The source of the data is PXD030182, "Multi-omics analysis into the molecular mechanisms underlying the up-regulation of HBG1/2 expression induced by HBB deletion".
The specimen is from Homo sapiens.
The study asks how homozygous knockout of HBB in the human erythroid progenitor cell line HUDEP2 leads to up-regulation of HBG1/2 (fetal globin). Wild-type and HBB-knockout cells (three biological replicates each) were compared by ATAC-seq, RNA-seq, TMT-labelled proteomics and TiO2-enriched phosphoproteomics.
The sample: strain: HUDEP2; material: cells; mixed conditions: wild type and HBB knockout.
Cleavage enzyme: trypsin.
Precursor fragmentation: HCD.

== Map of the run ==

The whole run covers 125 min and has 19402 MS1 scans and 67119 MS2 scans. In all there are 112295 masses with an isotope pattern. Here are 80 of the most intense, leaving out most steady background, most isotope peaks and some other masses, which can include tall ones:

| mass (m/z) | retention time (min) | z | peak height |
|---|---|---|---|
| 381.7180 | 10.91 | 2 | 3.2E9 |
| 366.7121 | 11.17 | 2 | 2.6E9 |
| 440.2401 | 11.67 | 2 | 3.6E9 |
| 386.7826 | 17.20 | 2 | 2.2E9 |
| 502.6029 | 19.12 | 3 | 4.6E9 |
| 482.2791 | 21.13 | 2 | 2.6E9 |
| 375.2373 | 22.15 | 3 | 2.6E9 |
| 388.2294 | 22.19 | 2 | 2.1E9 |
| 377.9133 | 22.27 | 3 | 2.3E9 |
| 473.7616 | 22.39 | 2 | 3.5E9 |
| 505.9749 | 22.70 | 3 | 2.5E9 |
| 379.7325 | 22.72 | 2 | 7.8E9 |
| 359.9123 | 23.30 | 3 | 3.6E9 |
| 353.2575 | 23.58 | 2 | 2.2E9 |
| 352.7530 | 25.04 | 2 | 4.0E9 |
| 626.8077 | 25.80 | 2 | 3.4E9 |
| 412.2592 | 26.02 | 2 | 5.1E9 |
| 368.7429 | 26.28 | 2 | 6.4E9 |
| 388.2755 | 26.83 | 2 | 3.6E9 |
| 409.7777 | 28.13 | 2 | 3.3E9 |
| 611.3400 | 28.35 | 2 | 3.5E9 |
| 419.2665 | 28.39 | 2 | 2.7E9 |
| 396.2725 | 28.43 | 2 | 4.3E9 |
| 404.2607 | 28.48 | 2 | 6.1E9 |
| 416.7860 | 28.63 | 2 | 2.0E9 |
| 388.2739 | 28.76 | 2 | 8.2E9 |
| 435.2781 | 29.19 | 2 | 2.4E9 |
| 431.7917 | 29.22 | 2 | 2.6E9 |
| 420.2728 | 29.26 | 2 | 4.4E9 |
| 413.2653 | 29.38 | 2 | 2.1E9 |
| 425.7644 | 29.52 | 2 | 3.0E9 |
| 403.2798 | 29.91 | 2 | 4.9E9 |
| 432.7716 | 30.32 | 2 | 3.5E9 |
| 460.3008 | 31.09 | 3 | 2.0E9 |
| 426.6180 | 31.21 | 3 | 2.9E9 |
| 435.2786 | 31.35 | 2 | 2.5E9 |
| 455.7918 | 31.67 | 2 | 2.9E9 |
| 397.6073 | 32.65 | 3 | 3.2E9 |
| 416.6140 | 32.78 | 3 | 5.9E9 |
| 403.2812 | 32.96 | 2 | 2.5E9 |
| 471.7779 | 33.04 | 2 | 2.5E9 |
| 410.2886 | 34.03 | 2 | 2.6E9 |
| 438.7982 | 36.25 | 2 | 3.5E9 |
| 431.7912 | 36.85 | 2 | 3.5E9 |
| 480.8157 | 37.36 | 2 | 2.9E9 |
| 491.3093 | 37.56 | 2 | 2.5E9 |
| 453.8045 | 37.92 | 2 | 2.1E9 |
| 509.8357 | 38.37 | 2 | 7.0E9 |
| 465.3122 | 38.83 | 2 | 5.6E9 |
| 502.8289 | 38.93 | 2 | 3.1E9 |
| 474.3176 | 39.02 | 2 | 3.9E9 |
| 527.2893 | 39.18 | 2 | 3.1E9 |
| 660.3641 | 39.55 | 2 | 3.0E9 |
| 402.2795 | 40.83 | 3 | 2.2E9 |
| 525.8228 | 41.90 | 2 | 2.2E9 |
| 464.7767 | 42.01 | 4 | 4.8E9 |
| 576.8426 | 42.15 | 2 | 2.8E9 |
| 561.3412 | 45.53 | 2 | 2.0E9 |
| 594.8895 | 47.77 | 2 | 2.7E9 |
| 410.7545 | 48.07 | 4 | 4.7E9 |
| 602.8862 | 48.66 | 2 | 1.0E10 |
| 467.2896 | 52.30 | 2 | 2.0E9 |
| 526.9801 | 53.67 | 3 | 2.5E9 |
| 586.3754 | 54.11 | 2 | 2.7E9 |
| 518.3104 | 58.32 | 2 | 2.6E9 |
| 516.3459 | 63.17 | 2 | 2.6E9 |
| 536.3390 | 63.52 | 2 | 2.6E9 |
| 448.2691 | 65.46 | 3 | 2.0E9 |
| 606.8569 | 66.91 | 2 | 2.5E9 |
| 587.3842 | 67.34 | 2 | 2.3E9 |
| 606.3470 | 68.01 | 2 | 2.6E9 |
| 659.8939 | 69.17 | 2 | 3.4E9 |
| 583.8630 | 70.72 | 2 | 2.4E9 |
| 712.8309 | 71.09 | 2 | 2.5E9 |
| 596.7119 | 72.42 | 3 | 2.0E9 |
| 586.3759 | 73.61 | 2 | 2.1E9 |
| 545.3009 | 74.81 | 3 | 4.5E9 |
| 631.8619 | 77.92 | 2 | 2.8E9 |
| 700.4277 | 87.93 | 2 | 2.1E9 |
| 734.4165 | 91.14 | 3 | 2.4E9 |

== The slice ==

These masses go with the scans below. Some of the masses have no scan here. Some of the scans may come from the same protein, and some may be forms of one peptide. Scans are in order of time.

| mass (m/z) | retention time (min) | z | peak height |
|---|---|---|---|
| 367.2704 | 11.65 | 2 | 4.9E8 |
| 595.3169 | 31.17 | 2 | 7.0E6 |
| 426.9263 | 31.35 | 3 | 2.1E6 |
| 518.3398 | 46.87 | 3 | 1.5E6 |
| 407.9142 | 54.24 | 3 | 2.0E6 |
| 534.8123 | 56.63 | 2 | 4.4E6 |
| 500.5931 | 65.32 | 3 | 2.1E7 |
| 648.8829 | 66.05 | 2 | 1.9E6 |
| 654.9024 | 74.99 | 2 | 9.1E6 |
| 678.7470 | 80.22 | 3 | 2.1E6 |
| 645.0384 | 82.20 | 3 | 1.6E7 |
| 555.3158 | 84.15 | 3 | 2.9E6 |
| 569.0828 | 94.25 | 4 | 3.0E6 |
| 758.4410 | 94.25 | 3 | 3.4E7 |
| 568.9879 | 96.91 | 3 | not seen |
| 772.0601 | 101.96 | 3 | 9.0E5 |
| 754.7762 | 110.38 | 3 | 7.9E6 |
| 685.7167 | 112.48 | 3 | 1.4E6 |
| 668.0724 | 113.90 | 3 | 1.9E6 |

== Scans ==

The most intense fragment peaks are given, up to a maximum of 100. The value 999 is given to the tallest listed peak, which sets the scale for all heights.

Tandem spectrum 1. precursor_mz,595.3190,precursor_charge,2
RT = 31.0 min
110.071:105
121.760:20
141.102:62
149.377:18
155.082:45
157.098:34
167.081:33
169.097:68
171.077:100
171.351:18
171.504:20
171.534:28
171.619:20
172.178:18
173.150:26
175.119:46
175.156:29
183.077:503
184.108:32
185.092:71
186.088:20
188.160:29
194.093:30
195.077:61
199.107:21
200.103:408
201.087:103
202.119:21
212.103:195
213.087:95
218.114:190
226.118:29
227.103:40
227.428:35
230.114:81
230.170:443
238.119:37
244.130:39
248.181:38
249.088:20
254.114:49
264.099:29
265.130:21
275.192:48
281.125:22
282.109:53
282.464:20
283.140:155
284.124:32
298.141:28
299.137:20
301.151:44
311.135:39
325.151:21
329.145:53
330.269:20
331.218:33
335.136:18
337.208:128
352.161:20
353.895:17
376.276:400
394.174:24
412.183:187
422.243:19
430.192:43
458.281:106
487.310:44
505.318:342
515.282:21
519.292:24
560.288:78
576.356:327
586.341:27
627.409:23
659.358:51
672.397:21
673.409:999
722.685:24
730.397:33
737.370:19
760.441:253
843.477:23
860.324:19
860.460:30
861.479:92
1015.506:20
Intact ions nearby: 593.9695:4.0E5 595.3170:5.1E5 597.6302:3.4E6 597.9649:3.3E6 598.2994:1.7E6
Fragment annotation:
y1 +K(tmt)	376.276
y2 +E	505.318
y3 +A	576.356
y4 +P	673.409
y4²⁺	337.208
y5 +S	760.441
b2 +(ac)-SA	201.087
b3 +Q	329.145
b4 +T	430.192
y2-H2O	487.310
y6-H2O	843.477
y6-H2O²⁺	422.243
b2-H2O	183.077
b3-H2O	311.135
b4-H2O	412.183
a3	301.151
int(PA-CO)	141.102
int(SP-CO)	157.098
int(SP-H2O)	167.081
int(PA)	169.097
int(SP)	185.092
int(AQ)	200.103
int(QT-CO)	202.119
int(QT-H2O)	212.103
int(QT)	230.114
int(PAE)	298.141
intact tag	230.170
Suggested sequence: (ac)-SAQTSPAEK(tmt)
Confidence: very high, 99%
From: Zinc finger FYVE domain-containing protein 1 (ZFYVE1, Q9HBF4)

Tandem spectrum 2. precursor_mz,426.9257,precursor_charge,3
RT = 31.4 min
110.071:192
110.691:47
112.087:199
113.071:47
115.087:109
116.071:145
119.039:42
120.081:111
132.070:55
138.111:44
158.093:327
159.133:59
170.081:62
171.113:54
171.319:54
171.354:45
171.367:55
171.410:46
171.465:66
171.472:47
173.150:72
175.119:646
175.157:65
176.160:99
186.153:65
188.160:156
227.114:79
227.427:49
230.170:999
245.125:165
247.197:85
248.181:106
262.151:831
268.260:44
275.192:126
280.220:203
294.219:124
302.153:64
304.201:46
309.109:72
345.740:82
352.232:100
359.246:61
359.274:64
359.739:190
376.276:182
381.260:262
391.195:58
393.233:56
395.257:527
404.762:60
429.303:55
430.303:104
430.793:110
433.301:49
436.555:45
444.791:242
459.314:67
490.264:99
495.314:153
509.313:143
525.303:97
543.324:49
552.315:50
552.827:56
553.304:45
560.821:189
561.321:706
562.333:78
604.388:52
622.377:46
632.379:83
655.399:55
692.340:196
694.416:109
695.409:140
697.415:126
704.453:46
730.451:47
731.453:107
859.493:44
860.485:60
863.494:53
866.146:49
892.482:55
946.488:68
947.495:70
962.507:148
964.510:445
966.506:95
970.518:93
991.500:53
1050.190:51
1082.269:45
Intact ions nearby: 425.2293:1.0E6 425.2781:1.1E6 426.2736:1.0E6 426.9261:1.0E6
Fragment annotation:
y1 +R	175.119
y2 +S	262.151
y3 +E	391.195
y4 +V	490.264
y6 +MA	692.340
b1²⁺ +(tmt)-K(tmt)	294.219
b2²⁺ +M	359.739
b3²⁺ +A	395.257
b4²⁺ +V	444.791
b5²⁺ +E	509.313
b6²⁺ +S	552.827
y1-NH3	158.093
y2-NH3	245.125
int(MAV)	302.153
imm(R-NH3)	112.087
intact tag	230.170
Suggested sequence: (tmt)-K(tmt)MAVESR
Confidence: very high, 99%
From: Isoform 2 of Histone deacetylase complex subunit SAP18 (SAP18, O00422-2)

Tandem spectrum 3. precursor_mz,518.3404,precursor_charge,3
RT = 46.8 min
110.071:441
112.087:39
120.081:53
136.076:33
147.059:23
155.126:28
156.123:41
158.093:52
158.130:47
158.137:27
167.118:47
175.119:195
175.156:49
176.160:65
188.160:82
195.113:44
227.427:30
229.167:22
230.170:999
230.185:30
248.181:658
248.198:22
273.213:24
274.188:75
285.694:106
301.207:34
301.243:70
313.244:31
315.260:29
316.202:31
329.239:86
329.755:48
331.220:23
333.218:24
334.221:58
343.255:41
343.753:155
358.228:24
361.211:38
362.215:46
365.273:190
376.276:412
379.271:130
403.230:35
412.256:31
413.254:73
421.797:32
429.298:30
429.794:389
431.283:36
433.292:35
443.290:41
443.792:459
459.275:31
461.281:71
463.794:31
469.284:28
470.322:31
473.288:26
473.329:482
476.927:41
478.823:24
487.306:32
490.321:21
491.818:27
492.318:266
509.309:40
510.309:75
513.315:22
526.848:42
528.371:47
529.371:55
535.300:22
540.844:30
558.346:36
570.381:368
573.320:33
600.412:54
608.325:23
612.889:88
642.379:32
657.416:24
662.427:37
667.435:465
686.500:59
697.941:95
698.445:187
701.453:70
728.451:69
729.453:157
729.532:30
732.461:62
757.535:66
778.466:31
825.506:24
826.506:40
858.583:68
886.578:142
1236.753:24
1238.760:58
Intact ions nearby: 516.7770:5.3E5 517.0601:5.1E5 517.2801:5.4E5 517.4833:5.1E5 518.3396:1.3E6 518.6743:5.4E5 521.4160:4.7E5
Fragment annotation:
y1 +K(tmt)	376.276
y2 +P	473.329
y3 +P	570.381
y3²⁺	285.694
y4 +P	667.435
y4²⁺	334.221
y7²⁺ +K(tmt)AE	612.889
b1 +(tmt)-V	329.239
b2 +K(tmt)	686.500
b2²⁺	343.753
b3 +A	757.535
b3²⁺	379.271
b4 +E	886.578
b4²⁺	443.792
b5²⁺ +P	492.318
b6²⁺ +P	540.844
y5-H2O	778.466
a1	301.243
a3	729.532
a4	858.583
int(K(tmt)AE)	558.346
intact tag	230.170
Suggested sequence: (tmt)-VK(tmt)AEPPPK(tmt)
Confidence: very high, 99%
From: Proline-rich protein 12 (PRR12, Q9ULL5) (or a close relative)

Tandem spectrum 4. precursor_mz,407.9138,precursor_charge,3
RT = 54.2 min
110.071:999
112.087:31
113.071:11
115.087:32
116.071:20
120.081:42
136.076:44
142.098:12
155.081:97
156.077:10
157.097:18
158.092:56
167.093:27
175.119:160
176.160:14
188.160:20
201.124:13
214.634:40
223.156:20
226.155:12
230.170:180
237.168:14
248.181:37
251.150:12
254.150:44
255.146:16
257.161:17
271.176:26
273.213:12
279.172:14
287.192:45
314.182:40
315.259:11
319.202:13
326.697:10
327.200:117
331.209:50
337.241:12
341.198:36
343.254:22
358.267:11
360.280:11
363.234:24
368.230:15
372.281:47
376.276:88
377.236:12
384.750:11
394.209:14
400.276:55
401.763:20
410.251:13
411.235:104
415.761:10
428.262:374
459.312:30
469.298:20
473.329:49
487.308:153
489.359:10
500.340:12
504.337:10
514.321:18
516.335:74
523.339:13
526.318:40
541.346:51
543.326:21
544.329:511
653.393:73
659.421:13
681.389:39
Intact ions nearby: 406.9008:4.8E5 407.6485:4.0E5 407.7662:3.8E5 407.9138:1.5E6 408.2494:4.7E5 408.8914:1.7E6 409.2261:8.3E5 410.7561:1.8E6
Fragment annotation:
y1 +R	175.119
y3 +GV	331.209
y4 +P	428.262
y4²⁺	214.634
y5 +L	541.346
y5²⁺	271.176
b1 +(tmt)-G	287.192
b2 +L	400.276
b3 +S	487.308
b4 +G	544.329
b5 +H	681.389
b5²⁺	341.198
y1-NH3	158.092
y2-NH3	257.161
y3-NH3	314.182
y4-H2O	410.251
y4-NH3	411.235
b3-H2O	469.298
b4-H2O	526.318
a2	372.281
a3	459.312
a4	516.335
a5	653.393
int(PG)	155.081
int(GV)	157.097
int(LS)	201.124
int(HL-CO)	223.156
int(HL)	251.150
int(PGV)	254.150
imm(H)	110.071
imm(R-NH3)	112.087
intact tag	230.170
Suggested sequence: (tmt)-GLSGHLPGVR
Confidence: very high, 99%
From: Zinc finger FYVE domain-containing protein 1 (ZFYVE1, Q9HBF4)

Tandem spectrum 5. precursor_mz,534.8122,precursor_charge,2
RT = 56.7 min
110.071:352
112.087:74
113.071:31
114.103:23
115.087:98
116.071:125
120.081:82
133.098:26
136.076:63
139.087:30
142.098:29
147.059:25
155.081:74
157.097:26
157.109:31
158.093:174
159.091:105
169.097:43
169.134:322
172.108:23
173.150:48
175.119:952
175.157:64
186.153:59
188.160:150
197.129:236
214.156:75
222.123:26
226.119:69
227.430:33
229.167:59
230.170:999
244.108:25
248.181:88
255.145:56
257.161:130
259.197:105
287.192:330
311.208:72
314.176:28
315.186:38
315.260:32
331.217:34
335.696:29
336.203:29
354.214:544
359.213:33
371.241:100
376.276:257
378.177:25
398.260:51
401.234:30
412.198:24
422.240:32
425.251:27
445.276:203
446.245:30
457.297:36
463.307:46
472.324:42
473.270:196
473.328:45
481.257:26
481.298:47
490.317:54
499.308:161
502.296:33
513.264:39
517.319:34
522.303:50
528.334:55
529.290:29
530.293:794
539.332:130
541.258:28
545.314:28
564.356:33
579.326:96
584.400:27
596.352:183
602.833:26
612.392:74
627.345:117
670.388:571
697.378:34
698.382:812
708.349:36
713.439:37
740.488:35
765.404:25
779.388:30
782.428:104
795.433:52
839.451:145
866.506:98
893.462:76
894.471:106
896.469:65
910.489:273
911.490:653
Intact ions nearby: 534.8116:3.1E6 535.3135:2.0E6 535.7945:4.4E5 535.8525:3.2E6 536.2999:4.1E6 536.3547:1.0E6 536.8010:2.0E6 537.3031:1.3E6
Fragment annotation:
y1 +R	175.119
y3 +PV	371.241
y5 +PA	539.332
y6 +G	596.352
y7 +W	782.428
b1 +(tmt)-G	287.192
b2 +W	473.270
b3 +G	530.293
b4 +P	627.345
b5 +A	698.382
b6 +P	795.433
y1-H2O	157.109
y1-NH3	158.093
y2-NH3	257.161
y3-NH3	354.214
y4-NH3	425.251
y5-NH3	522.303
y6-NH3	579.326
y7-NH3	765.404
a1	259.197
a2	445.276
a3	502.296
a5	670.388
int(GP)	155.081
int(PA)	169.097
int(PV-CO)	169.134
int(PV)	197.129
int(GPA)	226.119
int(WG)	244.108
int(WGPA)	412.198
imm(R-NH3)	112.087
imm(W)	159.091
intact tag	230.170
Suggested sequence: (tmt)-GWGPAPVR
Confidence: very high, 99%
From: Zinc finger FYVE domain-containing protein 1 (ZFYVE1, Q9HBF4)

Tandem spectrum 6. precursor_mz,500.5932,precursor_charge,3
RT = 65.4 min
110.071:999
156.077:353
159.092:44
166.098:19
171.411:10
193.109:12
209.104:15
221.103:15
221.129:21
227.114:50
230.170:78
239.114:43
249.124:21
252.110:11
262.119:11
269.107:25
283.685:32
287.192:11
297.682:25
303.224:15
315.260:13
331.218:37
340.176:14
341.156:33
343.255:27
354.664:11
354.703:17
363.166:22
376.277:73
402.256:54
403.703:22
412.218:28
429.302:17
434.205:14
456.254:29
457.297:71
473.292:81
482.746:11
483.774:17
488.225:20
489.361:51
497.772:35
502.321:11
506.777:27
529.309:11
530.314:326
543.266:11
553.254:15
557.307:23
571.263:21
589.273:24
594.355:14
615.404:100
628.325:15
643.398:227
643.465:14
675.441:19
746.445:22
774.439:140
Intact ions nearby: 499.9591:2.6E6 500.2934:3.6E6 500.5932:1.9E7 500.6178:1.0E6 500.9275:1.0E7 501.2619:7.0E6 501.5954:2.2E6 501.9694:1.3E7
Fragment annotation:
y1 +H	156.077
y2 +A	227.114
y3 +N	341.156
y4 +F	488.225
y5 +T	589.273
b1 +(tmt)-T	331.218
b2 +A	402.256
b3 +A	473.292
b4 +G	530.314
b5 +L	643.398
b6 +M	774.439
b7²⁺ +H	456.254
b8²⁺ +T	506.777
y2-H2O	209.104
y5-H2O	571.263
y6-H2O²⁺	354.664
b8-H2O²⁺	497.772
b10-H2O²⁺	628.325
a1	303.224
a4	502.321
a5	615.404
a6	746.445
int(HT-H2O)	221.103
int(TF-CO)	221.129
int(HT)	239.114
int(TF)	249.124
int(FN)	262.119
int(MH)	269.107
int(TFN)	363.166
int(TFNA)	434.205
imm(H)	110.071
intact tag	230.170
Suggested sequence: (tmt)-TAAGLMHTFNAH
Confidence: very high, 99%
From: Selenide, water dikinase 1 (SEPHS1, P49903) (or a close relative)

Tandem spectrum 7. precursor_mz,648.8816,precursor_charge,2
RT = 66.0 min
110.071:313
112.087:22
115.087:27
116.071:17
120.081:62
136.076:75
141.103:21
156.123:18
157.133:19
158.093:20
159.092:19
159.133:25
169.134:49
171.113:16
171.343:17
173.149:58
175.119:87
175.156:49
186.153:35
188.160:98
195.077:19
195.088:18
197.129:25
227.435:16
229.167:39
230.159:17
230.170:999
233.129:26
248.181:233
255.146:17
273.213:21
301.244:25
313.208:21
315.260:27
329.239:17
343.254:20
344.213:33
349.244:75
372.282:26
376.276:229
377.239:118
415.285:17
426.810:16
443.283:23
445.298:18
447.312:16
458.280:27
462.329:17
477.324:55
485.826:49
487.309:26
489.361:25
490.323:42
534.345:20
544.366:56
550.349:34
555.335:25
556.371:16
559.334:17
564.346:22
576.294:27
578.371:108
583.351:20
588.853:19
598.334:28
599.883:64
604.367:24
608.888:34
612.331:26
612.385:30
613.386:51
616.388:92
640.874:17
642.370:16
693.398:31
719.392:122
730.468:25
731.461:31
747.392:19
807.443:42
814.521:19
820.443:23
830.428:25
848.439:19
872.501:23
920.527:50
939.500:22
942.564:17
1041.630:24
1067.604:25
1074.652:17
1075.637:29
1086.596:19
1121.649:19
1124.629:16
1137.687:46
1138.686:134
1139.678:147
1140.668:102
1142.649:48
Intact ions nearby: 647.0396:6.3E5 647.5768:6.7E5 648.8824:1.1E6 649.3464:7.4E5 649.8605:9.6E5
Fragment annotation:
y1 +K(tmt)	376.276
y2 +T	477.324
y3 +T	578.371
y4 +D	693.398
y5 +N	807.443
y6 +L	920.527
b1 +(tmt)-F	377.239
b2 +L	490.323
b3 +N	604.367
b4 +D	719.392
b5 +T	820.443
a1	349.244
a2	462.329
imm(F)	120.081
intact tag	230.170
Suggested sequence: (tmt)-FLNDTTK(tmt)
Confidence: very high, 99%
From: BRCA2 and CDKN1A-interacting protein (BCCIP, Q9P287)

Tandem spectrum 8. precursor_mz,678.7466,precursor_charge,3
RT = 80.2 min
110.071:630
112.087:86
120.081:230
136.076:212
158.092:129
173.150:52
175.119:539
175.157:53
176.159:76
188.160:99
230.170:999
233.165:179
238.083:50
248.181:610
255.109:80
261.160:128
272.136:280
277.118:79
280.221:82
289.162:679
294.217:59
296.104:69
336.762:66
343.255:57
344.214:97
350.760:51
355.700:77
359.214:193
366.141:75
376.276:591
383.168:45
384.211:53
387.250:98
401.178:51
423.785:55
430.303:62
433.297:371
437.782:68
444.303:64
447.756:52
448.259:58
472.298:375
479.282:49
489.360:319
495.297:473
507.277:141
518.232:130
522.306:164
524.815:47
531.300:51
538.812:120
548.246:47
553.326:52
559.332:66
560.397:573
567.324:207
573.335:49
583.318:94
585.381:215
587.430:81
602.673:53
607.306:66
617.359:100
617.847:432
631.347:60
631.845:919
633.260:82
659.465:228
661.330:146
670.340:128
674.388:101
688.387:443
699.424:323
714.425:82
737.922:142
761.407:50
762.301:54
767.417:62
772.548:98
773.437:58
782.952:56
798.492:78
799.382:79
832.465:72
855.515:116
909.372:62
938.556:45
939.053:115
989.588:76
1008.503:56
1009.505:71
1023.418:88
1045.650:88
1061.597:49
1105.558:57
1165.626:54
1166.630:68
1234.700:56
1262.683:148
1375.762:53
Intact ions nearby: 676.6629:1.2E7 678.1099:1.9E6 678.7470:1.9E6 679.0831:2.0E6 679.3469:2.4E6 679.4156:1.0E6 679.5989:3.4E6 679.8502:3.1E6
Fragment annotation:
y1 +K[+229.1629]	376.276
y2 +I	489.360
y3 +A	560.397
y4 +V	659.465
y5 +L	772.548
y8 +SGE	1045.650
b1 +[+229.1629]-K[+229.1629]	587.430
b1²⁺	294.217
b2²⁺ +L	350.760
b3²⁺ +C[+71.0371]	437.782
b4 +D	989.588
b4²⁺	495.297
b5²⁺ +S	538.812
b6²⁺ +G	567.324
b7 +E	1262.683
b7²⁺	631.845
b8 +L	1375.762
b8²⁺	688.387
b9²⁺ +V	737.922
b10²⁺ +A	773.437
intact tag	230.170
Suggested sequence: [+229.1629]-K[+229.1629]LC[+71.0371]DSGELVAIK[+229.1629]
Confidence: high, 90%
From: Glycogen synthase kinase-3 beta (GSK3B, P49841)

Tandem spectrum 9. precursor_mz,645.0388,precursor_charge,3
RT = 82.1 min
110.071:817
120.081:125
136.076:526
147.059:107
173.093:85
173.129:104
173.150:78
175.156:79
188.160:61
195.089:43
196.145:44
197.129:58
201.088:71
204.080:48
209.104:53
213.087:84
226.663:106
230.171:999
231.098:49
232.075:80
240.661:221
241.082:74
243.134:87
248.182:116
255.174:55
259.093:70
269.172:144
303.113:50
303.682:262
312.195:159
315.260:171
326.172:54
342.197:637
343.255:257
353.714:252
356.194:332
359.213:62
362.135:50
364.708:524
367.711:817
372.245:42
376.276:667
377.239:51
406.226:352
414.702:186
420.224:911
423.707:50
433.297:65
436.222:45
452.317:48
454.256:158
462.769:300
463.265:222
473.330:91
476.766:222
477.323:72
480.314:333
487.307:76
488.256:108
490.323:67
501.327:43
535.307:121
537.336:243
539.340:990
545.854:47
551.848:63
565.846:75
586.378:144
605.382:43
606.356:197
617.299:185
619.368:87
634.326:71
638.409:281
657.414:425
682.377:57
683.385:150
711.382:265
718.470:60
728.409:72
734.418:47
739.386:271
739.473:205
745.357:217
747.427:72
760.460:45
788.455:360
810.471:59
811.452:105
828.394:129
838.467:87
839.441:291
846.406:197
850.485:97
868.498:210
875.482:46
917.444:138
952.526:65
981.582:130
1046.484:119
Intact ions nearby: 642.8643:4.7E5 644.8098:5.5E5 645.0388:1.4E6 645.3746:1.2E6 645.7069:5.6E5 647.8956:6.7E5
Fragment annotation:
y1 +K[+229.1629]	376.276
y2 +Y	539.340
y3 +V	638.409
y5 +ET	868.498
y6 +L	981.582
b1 +[+229.1629]-I	343.255
b2 +H	480.314
b2²⁺	240.661
b3 +G	537.336
b3²⁺	269.172
b4 +C[+71.0371]	711.382
b4²⁺	356.194
b5 +Q	839.441
b5²⁺	420.224
b6 +I	952.526
b6²⁺	476.766
y5-H2O	850.485
a1	315.260
a2	452.317
a4	683.385
imm(H)	110.071
imm(Y)	136.076
intact tag	230.171
Suggested sequence: [+229.1629]-IHGC[+71.0371]QILETVYK[+229.1629]
Confidence: high, 90%
From: Gamma-tubulin complex component 4 (TUBGCP4, Q9UGJ1)

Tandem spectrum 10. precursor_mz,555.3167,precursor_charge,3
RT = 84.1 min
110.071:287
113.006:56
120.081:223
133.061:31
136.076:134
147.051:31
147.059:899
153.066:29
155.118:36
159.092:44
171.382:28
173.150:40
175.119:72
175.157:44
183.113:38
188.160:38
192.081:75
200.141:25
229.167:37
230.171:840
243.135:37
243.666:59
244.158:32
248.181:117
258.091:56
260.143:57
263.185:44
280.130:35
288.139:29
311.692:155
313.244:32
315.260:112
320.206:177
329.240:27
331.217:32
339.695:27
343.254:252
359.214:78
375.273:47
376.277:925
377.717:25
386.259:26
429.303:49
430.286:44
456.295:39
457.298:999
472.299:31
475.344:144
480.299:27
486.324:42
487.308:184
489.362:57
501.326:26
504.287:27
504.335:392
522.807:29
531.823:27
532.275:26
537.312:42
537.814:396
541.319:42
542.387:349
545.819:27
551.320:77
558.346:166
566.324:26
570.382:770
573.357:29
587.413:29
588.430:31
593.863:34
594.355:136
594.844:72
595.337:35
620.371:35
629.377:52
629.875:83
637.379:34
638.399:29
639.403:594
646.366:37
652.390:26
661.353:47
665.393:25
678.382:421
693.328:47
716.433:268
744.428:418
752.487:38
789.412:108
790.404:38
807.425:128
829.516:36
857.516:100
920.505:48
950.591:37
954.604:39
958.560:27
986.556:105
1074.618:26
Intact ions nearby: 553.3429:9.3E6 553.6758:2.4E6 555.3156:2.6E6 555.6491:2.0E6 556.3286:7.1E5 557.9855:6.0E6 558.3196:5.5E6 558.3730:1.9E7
Fragment annotation:
y1 +K[+229.1629]	376.277
y2 +Q	504.335
y3 +C[+71.0371]	678.382
y3²⁺	339.695
y4 +E	807.425
y5 +L	920.505
b1 +[+229.1629]-I	343.254
b2 +N	457.298
b3 +L	570.382
b4 +C[+71.0371]	744.428
b5 +L	857.516
b6 +E	986.556
y2-H2O	486.324
y2-NH3	487.308
y2-NH3²⁺	244.158
y4-H2O	789.412
y4-NH3	790.404
a1	315.260
a2	429.303
a3	542.387
a4	716.433
a5	829.516
a6	958.560
int(LE)	243.135
int(LC[+71.0371]-CO)	260.143
int(LC[+71.0371])	288.139
intact tag	230.171
Suggested sequence: [+229.1629]-INLC[+71.0371]LEC[+71.0371]QK[+229.1629]
Confidence: high, 90%
From: Zinc finger FYVE domain-containing protein 1 (ZFYVE1, Q9HBF4)

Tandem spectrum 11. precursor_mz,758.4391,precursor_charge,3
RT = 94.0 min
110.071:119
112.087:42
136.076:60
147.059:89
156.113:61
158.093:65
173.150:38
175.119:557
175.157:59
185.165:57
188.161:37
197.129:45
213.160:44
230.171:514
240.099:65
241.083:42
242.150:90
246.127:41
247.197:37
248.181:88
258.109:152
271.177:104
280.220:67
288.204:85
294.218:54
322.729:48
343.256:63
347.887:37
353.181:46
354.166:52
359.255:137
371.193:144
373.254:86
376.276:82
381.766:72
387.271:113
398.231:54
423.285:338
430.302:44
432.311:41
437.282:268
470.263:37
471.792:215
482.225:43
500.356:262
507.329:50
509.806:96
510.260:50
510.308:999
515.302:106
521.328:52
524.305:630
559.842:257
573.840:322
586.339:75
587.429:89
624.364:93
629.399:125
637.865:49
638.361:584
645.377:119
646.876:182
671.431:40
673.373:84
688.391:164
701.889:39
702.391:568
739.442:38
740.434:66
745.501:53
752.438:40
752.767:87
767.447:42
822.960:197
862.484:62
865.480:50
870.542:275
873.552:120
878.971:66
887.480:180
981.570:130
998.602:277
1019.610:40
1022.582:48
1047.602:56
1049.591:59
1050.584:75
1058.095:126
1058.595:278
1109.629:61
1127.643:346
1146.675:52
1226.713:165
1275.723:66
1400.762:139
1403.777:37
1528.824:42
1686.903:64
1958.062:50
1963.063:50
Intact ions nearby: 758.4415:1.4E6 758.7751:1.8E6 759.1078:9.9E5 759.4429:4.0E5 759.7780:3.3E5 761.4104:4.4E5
Fragment annotation:
y1 +R	175.119
y2 +L	288.204
y3 +V	387.271
y4 +L	500.356
y5 +E	629.399
y7 +IQ	870.542
y8 +Q	998.602
y9 +E	1127.643
y10 +V	1226.713
y11 +C[+71.0371]	1400.762
y12 +Q	1528.824
b1 +[+229.1629]-K[+229.1629]	587.429
b1²⁺	294.218
b2²⁺ +G	322.729
b3 +T	745.501
b3²⁺	373.254
b4 +Q	873.552
b4²⁺	437.282
b5 +C[+71.0371]	1047.602
b5²⁺	524.305
b6 +V	1146.675
b6²⁺	573.840
b7 +E	1275.723
b7²⁺	638.361
b8 +Q	1403.777
b8²⁺	702.391
b10²⁺ +IQ	822.960
b11²⁺ +E	887.480
y1-NH3	158.093
y2-NH3	271.177
y6-H2O	739.442
y6-NH3	740.434
y8-NH3	981.570
y9-H2O	1109.629
b5-H2O²⁺	515.302
b11-NH3²⁺	878.971
a5	1019.610
precursor-H2O³⁺	752.438
precursor-NH3³⁺	752.767
int(LV-CO)	185.165
int(LV)	213.160
int(EQ-H2O)	240.099
int(QI)	242.150
int(EQ)	258.109
int(EQI-H2O)	353.181
int(EQI)	371.193
int(VEQI)	470.263
imm(R-NH3)	112.087
intact tag	230.171
Suggested sequence: [+229.1629]-K[+229.1629]GTQC[+71.0371]VEQIQELVLR
Confidence: high, 90%
From: BRCA2 and CDKN1A-interacting protein (BCCIP, Q9P287)

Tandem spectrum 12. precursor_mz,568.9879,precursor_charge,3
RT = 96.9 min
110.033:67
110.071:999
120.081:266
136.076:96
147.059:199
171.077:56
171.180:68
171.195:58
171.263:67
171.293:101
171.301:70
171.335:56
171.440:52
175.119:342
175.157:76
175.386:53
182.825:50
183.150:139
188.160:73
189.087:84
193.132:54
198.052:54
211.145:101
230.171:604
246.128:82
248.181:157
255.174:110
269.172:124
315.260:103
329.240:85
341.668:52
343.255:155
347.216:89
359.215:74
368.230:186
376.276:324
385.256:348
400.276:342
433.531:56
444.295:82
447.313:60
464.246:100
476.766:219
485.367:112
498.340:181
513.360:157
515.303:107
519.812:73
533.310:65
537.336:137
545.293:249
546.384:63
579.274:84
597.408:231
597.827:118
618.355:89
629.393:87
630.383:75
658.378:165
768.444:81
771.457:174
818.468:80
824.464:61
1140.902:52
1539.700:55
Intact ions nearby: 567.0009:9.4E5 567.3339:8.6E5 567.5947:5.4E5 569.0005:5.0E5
Fragment annotation:
y1 +R	175.119
y3 +PL	385.256
y3²⁺	193.132
y4 +I	498.340
y5 +V	597.408
y6 +C[+71.0371]	771.457
b1 +[+229.1629]-L	343.255
b2 +G	400.276
b3 +I	513.360
y3-NH3	368.230
b6-CH4SO	768.444
a1	315.260
a3	485.367
intact tag	230.171
Suggested sequence: [+229.1629]-LGIGM[+15.9949]DTC[+71.0371]VIPLR via the M+1 peak
Confidence: high, 90%
From: Selenide, water dikinase 1 (SEPHS1, P49903)

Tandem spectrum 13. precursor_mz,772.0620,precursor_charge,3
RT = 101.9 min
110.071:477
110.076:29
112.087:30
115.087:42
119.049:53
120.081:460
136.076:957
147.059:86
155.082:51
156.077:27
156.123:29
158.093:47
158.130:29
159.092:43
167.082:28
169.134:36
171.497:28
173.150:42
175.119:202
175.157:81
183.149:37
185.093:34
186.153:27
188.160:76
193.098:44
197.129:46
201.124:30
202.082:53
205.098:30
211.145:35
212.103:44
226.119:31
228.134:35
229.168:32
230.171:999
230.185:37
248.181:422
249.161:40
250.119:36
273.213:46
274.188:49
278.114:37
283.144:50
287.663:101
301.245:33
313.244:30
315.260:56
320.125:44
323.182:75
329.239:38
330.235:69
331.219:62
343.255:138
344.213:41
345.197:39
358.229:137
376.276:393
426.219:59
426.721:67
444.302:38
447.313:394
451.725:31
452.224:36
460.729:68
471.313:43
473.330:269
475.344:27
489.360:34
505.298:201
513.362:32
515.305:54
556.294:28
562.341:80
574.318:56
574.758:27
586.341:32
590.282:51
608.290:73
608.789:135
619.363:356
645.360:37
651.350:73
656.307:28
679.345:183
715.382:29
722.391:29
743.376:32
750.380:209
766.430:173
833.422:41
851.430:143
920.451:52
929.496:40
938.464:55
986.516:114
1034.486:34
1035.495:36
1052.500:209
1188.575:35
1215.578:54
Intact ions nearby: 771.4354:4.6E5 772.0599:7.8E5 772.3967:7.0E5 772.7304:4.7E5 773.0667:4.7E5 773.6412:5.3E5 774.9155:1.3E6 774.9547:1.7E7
Fragment annotation:
y1 +K[+229.1629]	376.276
y2 +A	447.313
y3 +D	562.341
y4 +G	619.363
y5 +F	766.430
y6 +Y	929.496
y7 +G	986.516
b1 +[+229.1629]-Q	358.229
b2 +F	505.298
b3 +C[+71.0371]	679.345
b4 +A	750.380
b5 +T	851.430
b6 +S	938.464
b7 +N	1052.500
b8 +Y	1215.578
b5-H2O	833.422
b6-H2O	920.451
b7-H2O	1034.486
a1	330.235
a3	651.350
a4	722.391
int(SN)	202.082
int(FG)	205.098
int(NY-CO)	250.119
int(NY)	278.114
int(FGD)	320.125
imm(F)	120.081
imm(Y)	136.076
intact tag	230.171
b7-H2O+i	1035.495
Suggested sequence: [+229.1629]-QFC[+71.0371]ATSNYLGYFGDAK[+229.1629]
Confidence: high, 90%
From: Proline-rich protein 12 (PRR12, Q9ULL5)

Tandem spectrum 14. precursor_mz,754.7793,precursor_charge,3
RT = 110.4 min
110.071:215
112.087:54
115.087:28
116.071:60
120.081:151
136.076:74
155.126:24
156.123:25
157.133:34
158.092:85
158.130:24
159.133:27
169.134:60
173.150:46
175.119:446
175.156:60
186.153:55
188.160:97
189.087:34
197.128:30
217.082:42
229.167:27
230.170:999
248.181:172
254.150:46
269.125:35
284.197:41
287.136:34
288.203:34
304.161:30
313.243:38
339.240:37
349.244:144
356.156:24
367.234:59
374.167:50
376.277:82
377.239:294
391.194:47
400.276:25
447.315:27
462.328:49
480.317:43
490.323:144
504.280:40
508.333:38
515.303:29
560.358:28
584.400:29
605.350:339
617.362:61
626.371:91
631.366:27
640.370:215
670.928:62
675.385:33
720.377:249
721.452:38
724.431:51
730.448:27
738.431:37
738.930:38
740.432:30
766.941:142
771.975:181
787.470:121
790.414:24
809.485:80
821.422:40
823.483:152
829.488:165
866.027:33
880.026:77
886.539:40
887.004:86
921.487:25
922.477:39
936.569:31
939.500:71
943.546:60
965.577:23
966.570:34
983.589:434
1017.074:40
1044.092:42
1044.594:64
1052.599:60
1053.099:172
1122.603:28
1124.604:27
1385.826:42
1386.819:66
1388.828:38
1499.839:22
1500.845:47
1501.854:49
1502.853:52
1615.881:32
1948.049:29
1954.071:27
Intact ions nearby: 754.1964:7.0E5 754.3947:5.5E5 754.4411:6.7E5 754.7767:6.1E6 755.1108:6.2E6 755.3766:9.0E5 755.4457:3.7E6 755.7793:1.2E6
Fragment annotation:
y1 +R	175.119
y2 +E	304.161
y3 +S	391.194
y4 +L	504.280
y5 +L	617.362
y6 +L	730.448
y7 +G	787.470
y8 +V	886.539
y9 +P	983.589
y10²⁺ +K(tmt)	670.928
y11²⁺ +T	721.452
y12²⁺ +T	771.975
y13²⁺ +D	829.488
y14²⁺ +N(deam)	887.004
y15²⁺ +L	943.546
b1 +(tmt)-F	377.239
b2 +L	490.323
b3 +N(deam)	605.350
b4 +D	720.377
b5 +T	821.422
b6 +T	922.477
b7²⁺ +K(tmt)	640.370
b9²⁺ +PV	738.431
b10²⁺ +G	766.941
b11²⁺ +L	823.483
b12²⁺ +L	880.026
b13²⁺ +L	936.569
y1-NH3	158.092
y2-NH3	287.136
y3-NH3	374.167
y9-H2O	965.577
y9-NH3	966.570
b7-H2O²⁺	631.366
a1	349.244
a2	462.328
int(PV-CO)	169.134
int(DT-CO)	189.087
int(PV)	197.128
int(DT)	217.082
int(PVG)	254.150
int(GLL)	284.197
int(PVGL)	367.234
int(PVGLL)	480.317
int(TTK(tmt))	560.358
int(DTTK(tmt))	675.385
imm(R-NH3)	112.087
imm(F)	120.081
intact tag	230.170
b9²⁺+i	738.930
Suggested sequence: (tmt)-FLN(deam)DTTK(tmt)PVGLLLSER
Confidence: very high, 99%
From: BRCA2 and CDKN1A-interacting protein (BCCIP, Q9P287)

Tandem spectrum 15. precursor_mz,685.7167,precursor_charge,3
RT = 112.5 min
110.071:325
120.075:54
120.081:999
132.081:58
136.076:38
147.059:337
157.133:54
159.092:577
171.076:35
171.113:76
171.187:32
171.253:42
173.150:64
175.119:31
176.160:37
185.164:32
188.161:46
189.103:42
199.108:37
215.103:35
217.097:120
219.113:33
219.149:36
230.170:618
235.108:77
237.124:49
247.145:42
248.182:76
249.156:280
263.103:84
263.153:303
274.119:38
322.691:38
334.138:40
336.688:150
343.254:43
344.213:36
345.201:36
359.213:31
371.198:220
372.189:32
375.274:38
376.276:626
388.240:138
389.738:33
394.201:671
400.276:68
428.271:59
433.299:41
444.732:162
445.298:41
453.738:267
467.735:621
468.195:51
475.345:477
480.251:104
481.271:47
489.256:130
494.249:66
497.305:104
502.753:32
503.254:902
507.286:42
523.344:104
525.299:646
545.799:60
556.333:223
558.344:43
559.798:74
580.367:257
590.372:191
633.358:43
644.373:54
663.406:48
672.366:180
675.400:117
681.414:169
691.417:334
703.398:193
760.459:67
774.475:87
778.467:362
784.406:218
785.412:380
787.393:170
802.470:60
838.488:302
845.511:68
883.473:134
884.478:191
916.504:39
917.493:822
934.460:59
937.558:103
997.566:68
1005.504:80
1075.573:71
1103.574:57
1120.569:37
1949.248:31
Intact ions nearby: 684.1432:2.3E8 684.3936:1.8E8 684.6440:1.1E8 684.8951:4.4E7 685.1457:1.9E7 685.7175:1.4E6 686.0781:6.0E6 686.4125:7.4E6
Fragment annotation:
y1 +K(tmt)	376.276
y2 +V	475.345
y3 +D	590.372
y4 +T	691.417
y5 +F	838.488
y6 +V	937.558
b2 +(tmt)-GT	388.240
b3 +H	525.299
b3²⁺	263.153
b4 +F	672.366
b4²⁺	336.688
b5 +N(deam)	787.393
b5²⁺	394.201
b6 +F	934.460
b6²⁺	467.735
b7 +A	1005.504
b7²⁺	503.254
b8²⁺ +I	559.798
b3-H2O	507.286
b7-H2O²⁺	494.249
a3	497.305
a4	644.373
int(DV)	215.103
int(FA)	219.113
int(VF-CO)	219.149
int(FN(deam)-CO)	235.108
int(VF)	247.145
int(FN(deam))	263.103
int(N(deam)FA)	334.138
imm(H)	110.071
imm(F)	120.081
intact tag	230.170
Suggested sequence: (tmt)-GTHFN(deam)FAIVFTDVK(tmt)
Confidence: very high, 99%
From: Isoform 2 of Histone deacetylase complex subunit SAP18 (SAP18, O00422-2) (or a close relative)

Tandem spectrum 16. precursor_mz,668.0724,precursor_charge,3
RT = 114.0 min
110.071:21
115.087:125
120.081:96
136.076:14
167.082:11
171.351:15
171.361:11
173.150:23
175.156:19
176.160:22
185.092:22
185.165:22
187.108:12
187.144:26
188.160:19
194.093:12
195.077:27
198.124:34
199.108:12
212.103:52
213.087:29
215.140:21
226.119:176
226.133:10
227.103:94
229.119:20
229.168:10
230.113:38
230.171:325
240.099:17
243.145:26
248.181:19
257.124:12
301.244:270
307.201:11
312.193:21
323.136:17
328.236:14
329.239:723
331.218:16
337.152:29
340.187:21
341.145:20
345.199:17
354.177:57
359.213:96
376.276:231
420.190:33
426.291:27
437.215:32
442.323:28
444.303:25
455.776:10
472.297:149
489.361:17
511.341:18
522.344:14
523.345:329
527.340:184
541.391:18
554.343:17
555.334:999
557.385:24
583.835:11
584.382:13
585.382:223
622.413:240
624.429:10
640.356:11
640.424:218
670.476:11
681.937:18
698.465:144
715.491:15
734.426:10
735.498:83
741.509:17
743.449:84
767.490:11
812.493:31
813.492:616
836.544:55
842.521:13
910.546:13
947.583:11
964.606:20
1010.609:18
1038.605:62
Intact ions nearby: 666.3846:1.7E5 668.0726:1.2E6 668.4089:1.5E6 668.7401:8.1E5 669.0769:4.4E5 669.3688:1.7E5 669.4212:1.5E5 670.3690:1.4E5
Fragment annotation:
y1 +K(tmt)	376.276
y2 +F	523.345
y3 +V	622.413
y4 +L	735.498
y5 +T	836.544
y6 +Q	964.606
b1 +(tmt)-E	359.213
b2 +L	472.297
b3 +L	585.382
b4 +L	698.465
b5 +D	813.492
b6 +P	910.546
b7 +Q	1038.605
y6-NH3	947.583
a1	331.218
a2	444.303
a3	557.385
a7	1010.609
int(DPQ)	341.145
int(PQQ)	354.177
imm(F)	120.081
intact tag	230.171
Suggested sequence: (tmt)-ELLLDPQQTLVFK(tmt)
Confidence: very high, 99%
From: C2 domain-containing protein 3 (C2CD3, Q4AC94)

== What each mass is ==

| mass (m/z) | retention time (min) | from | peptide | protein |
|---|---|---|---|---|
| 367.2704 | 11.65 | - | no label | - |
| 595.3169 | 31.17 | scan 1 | (ac)-SAQTSPAEK(tmt) | ZFYVE1 |
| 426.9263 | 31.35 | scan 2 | (tmt)-K(tmt)MAVESR | SAP18 |
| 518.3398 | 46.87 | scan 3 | (tmt)-VK(tmt)AEPPPK(tmt) | PRR12 (or a close relative) |
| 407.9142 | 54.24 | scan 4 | (tmt)-GLSGHLPGVR | ZFYVE1 |
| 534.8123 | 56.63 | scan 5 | (tmt)-GWGPAPVR | ZFYVE1 |
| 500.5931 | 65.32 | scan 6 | (tmt)-TAAGLMHTFNAH | SEPHS1 (or a close relative) |
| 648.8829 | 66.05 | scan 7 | (tmt)-FLNDTTK(tmt) | BCCIP |
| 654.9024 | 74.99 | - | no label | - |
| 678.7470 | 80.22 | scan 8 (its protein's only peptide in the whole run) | [+229.1629]-K[+229.1629]LC[+71.0371]DSGELVAIK[+229.1629] | GSK3B (rests on one peptide) |
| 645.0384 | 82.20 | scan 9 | [+229.1629]-IHGC[+71.0371]QILETVYK[+229.1629] | TUBGCP4 |
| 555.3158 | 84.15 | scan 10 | [+229.1629]-INLC[+71.0371]LEC[+71.0371]QK[+229.1629] | ZFYVE1 |
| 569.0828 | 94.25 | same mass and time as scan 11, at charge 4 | [+229.1629]-K[+229.1629]GTQC[+71.0371]VEQIQELVLR | BCCIP |
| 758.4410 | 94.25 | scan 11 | [+229.1629]-K[+229.1629]GTQC[+71.0371]VEQIQELVLR | BCCIP |
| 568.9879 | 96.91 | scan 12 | [+229.1629]-LGIGM[+15.9949]DTC[+71.0371]VIPLR via the M+1 peak | SEPHS1 |
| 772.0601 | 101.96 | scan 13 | [+229.1629]-QFC[+71.0371]ATSNYLGYFGDAK[+229.1629] | PRR12 |
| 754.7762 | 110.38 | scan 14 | (tmt)-FLN(deam)DTTK(tmt)PVGLLLSER | BCCIP |
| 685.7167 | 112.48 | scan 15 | (tmt)-GTHFN(deam)FAIVFTDVK(tmt) | SAP18 (or a close relative) |
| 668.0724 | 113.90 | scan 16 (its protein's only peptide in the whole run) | (tmt)-ELLLDPQQTLVFK(tmt) | C2CD3 (rests on one peptide) |

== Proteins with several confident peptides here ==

- Scans 1, 4, 5 and 10: 4 peptides of Zinc finger FYVE domain-containing protein 1 (ZFYVE1, Q9HBF4). These scans cover residues 2-10, 76-85, 97-105 and 642-649 of its 777 residues.
- Scans 2 and 15: 2 peptides of Isoform 2 of Histone deacetylase complex subunit SAP18 (SAP18, O00422-2). These scans cover residues 19-25 and 103-116 of its 172 residues. 1 of the peptides could also come from a close relative.
- Scans 3 and 13: 2 peptides of Proline-rich protein 12 (PRR12, Q9ULL5). These scans cover residues 1624-1639 and 1789-1796 of its 2036 residues. 1 of the peptides could also come from a close relative.
- Scans 6 and 12: 2 peptides of Selenide, water dikinase 1 (SEPHS1, P49903). These scans cover residues 64-76 and 250-261 of its 392 residues. 1 of the peptides could also come from a close relative.
- Scans 7, 11 and 14: 3 peptides of BRCA2 and CDKN1A-interacting protein (BCCIP, Q9P287). These scans cover residues 137-151 and 168-183 of its 314 residues.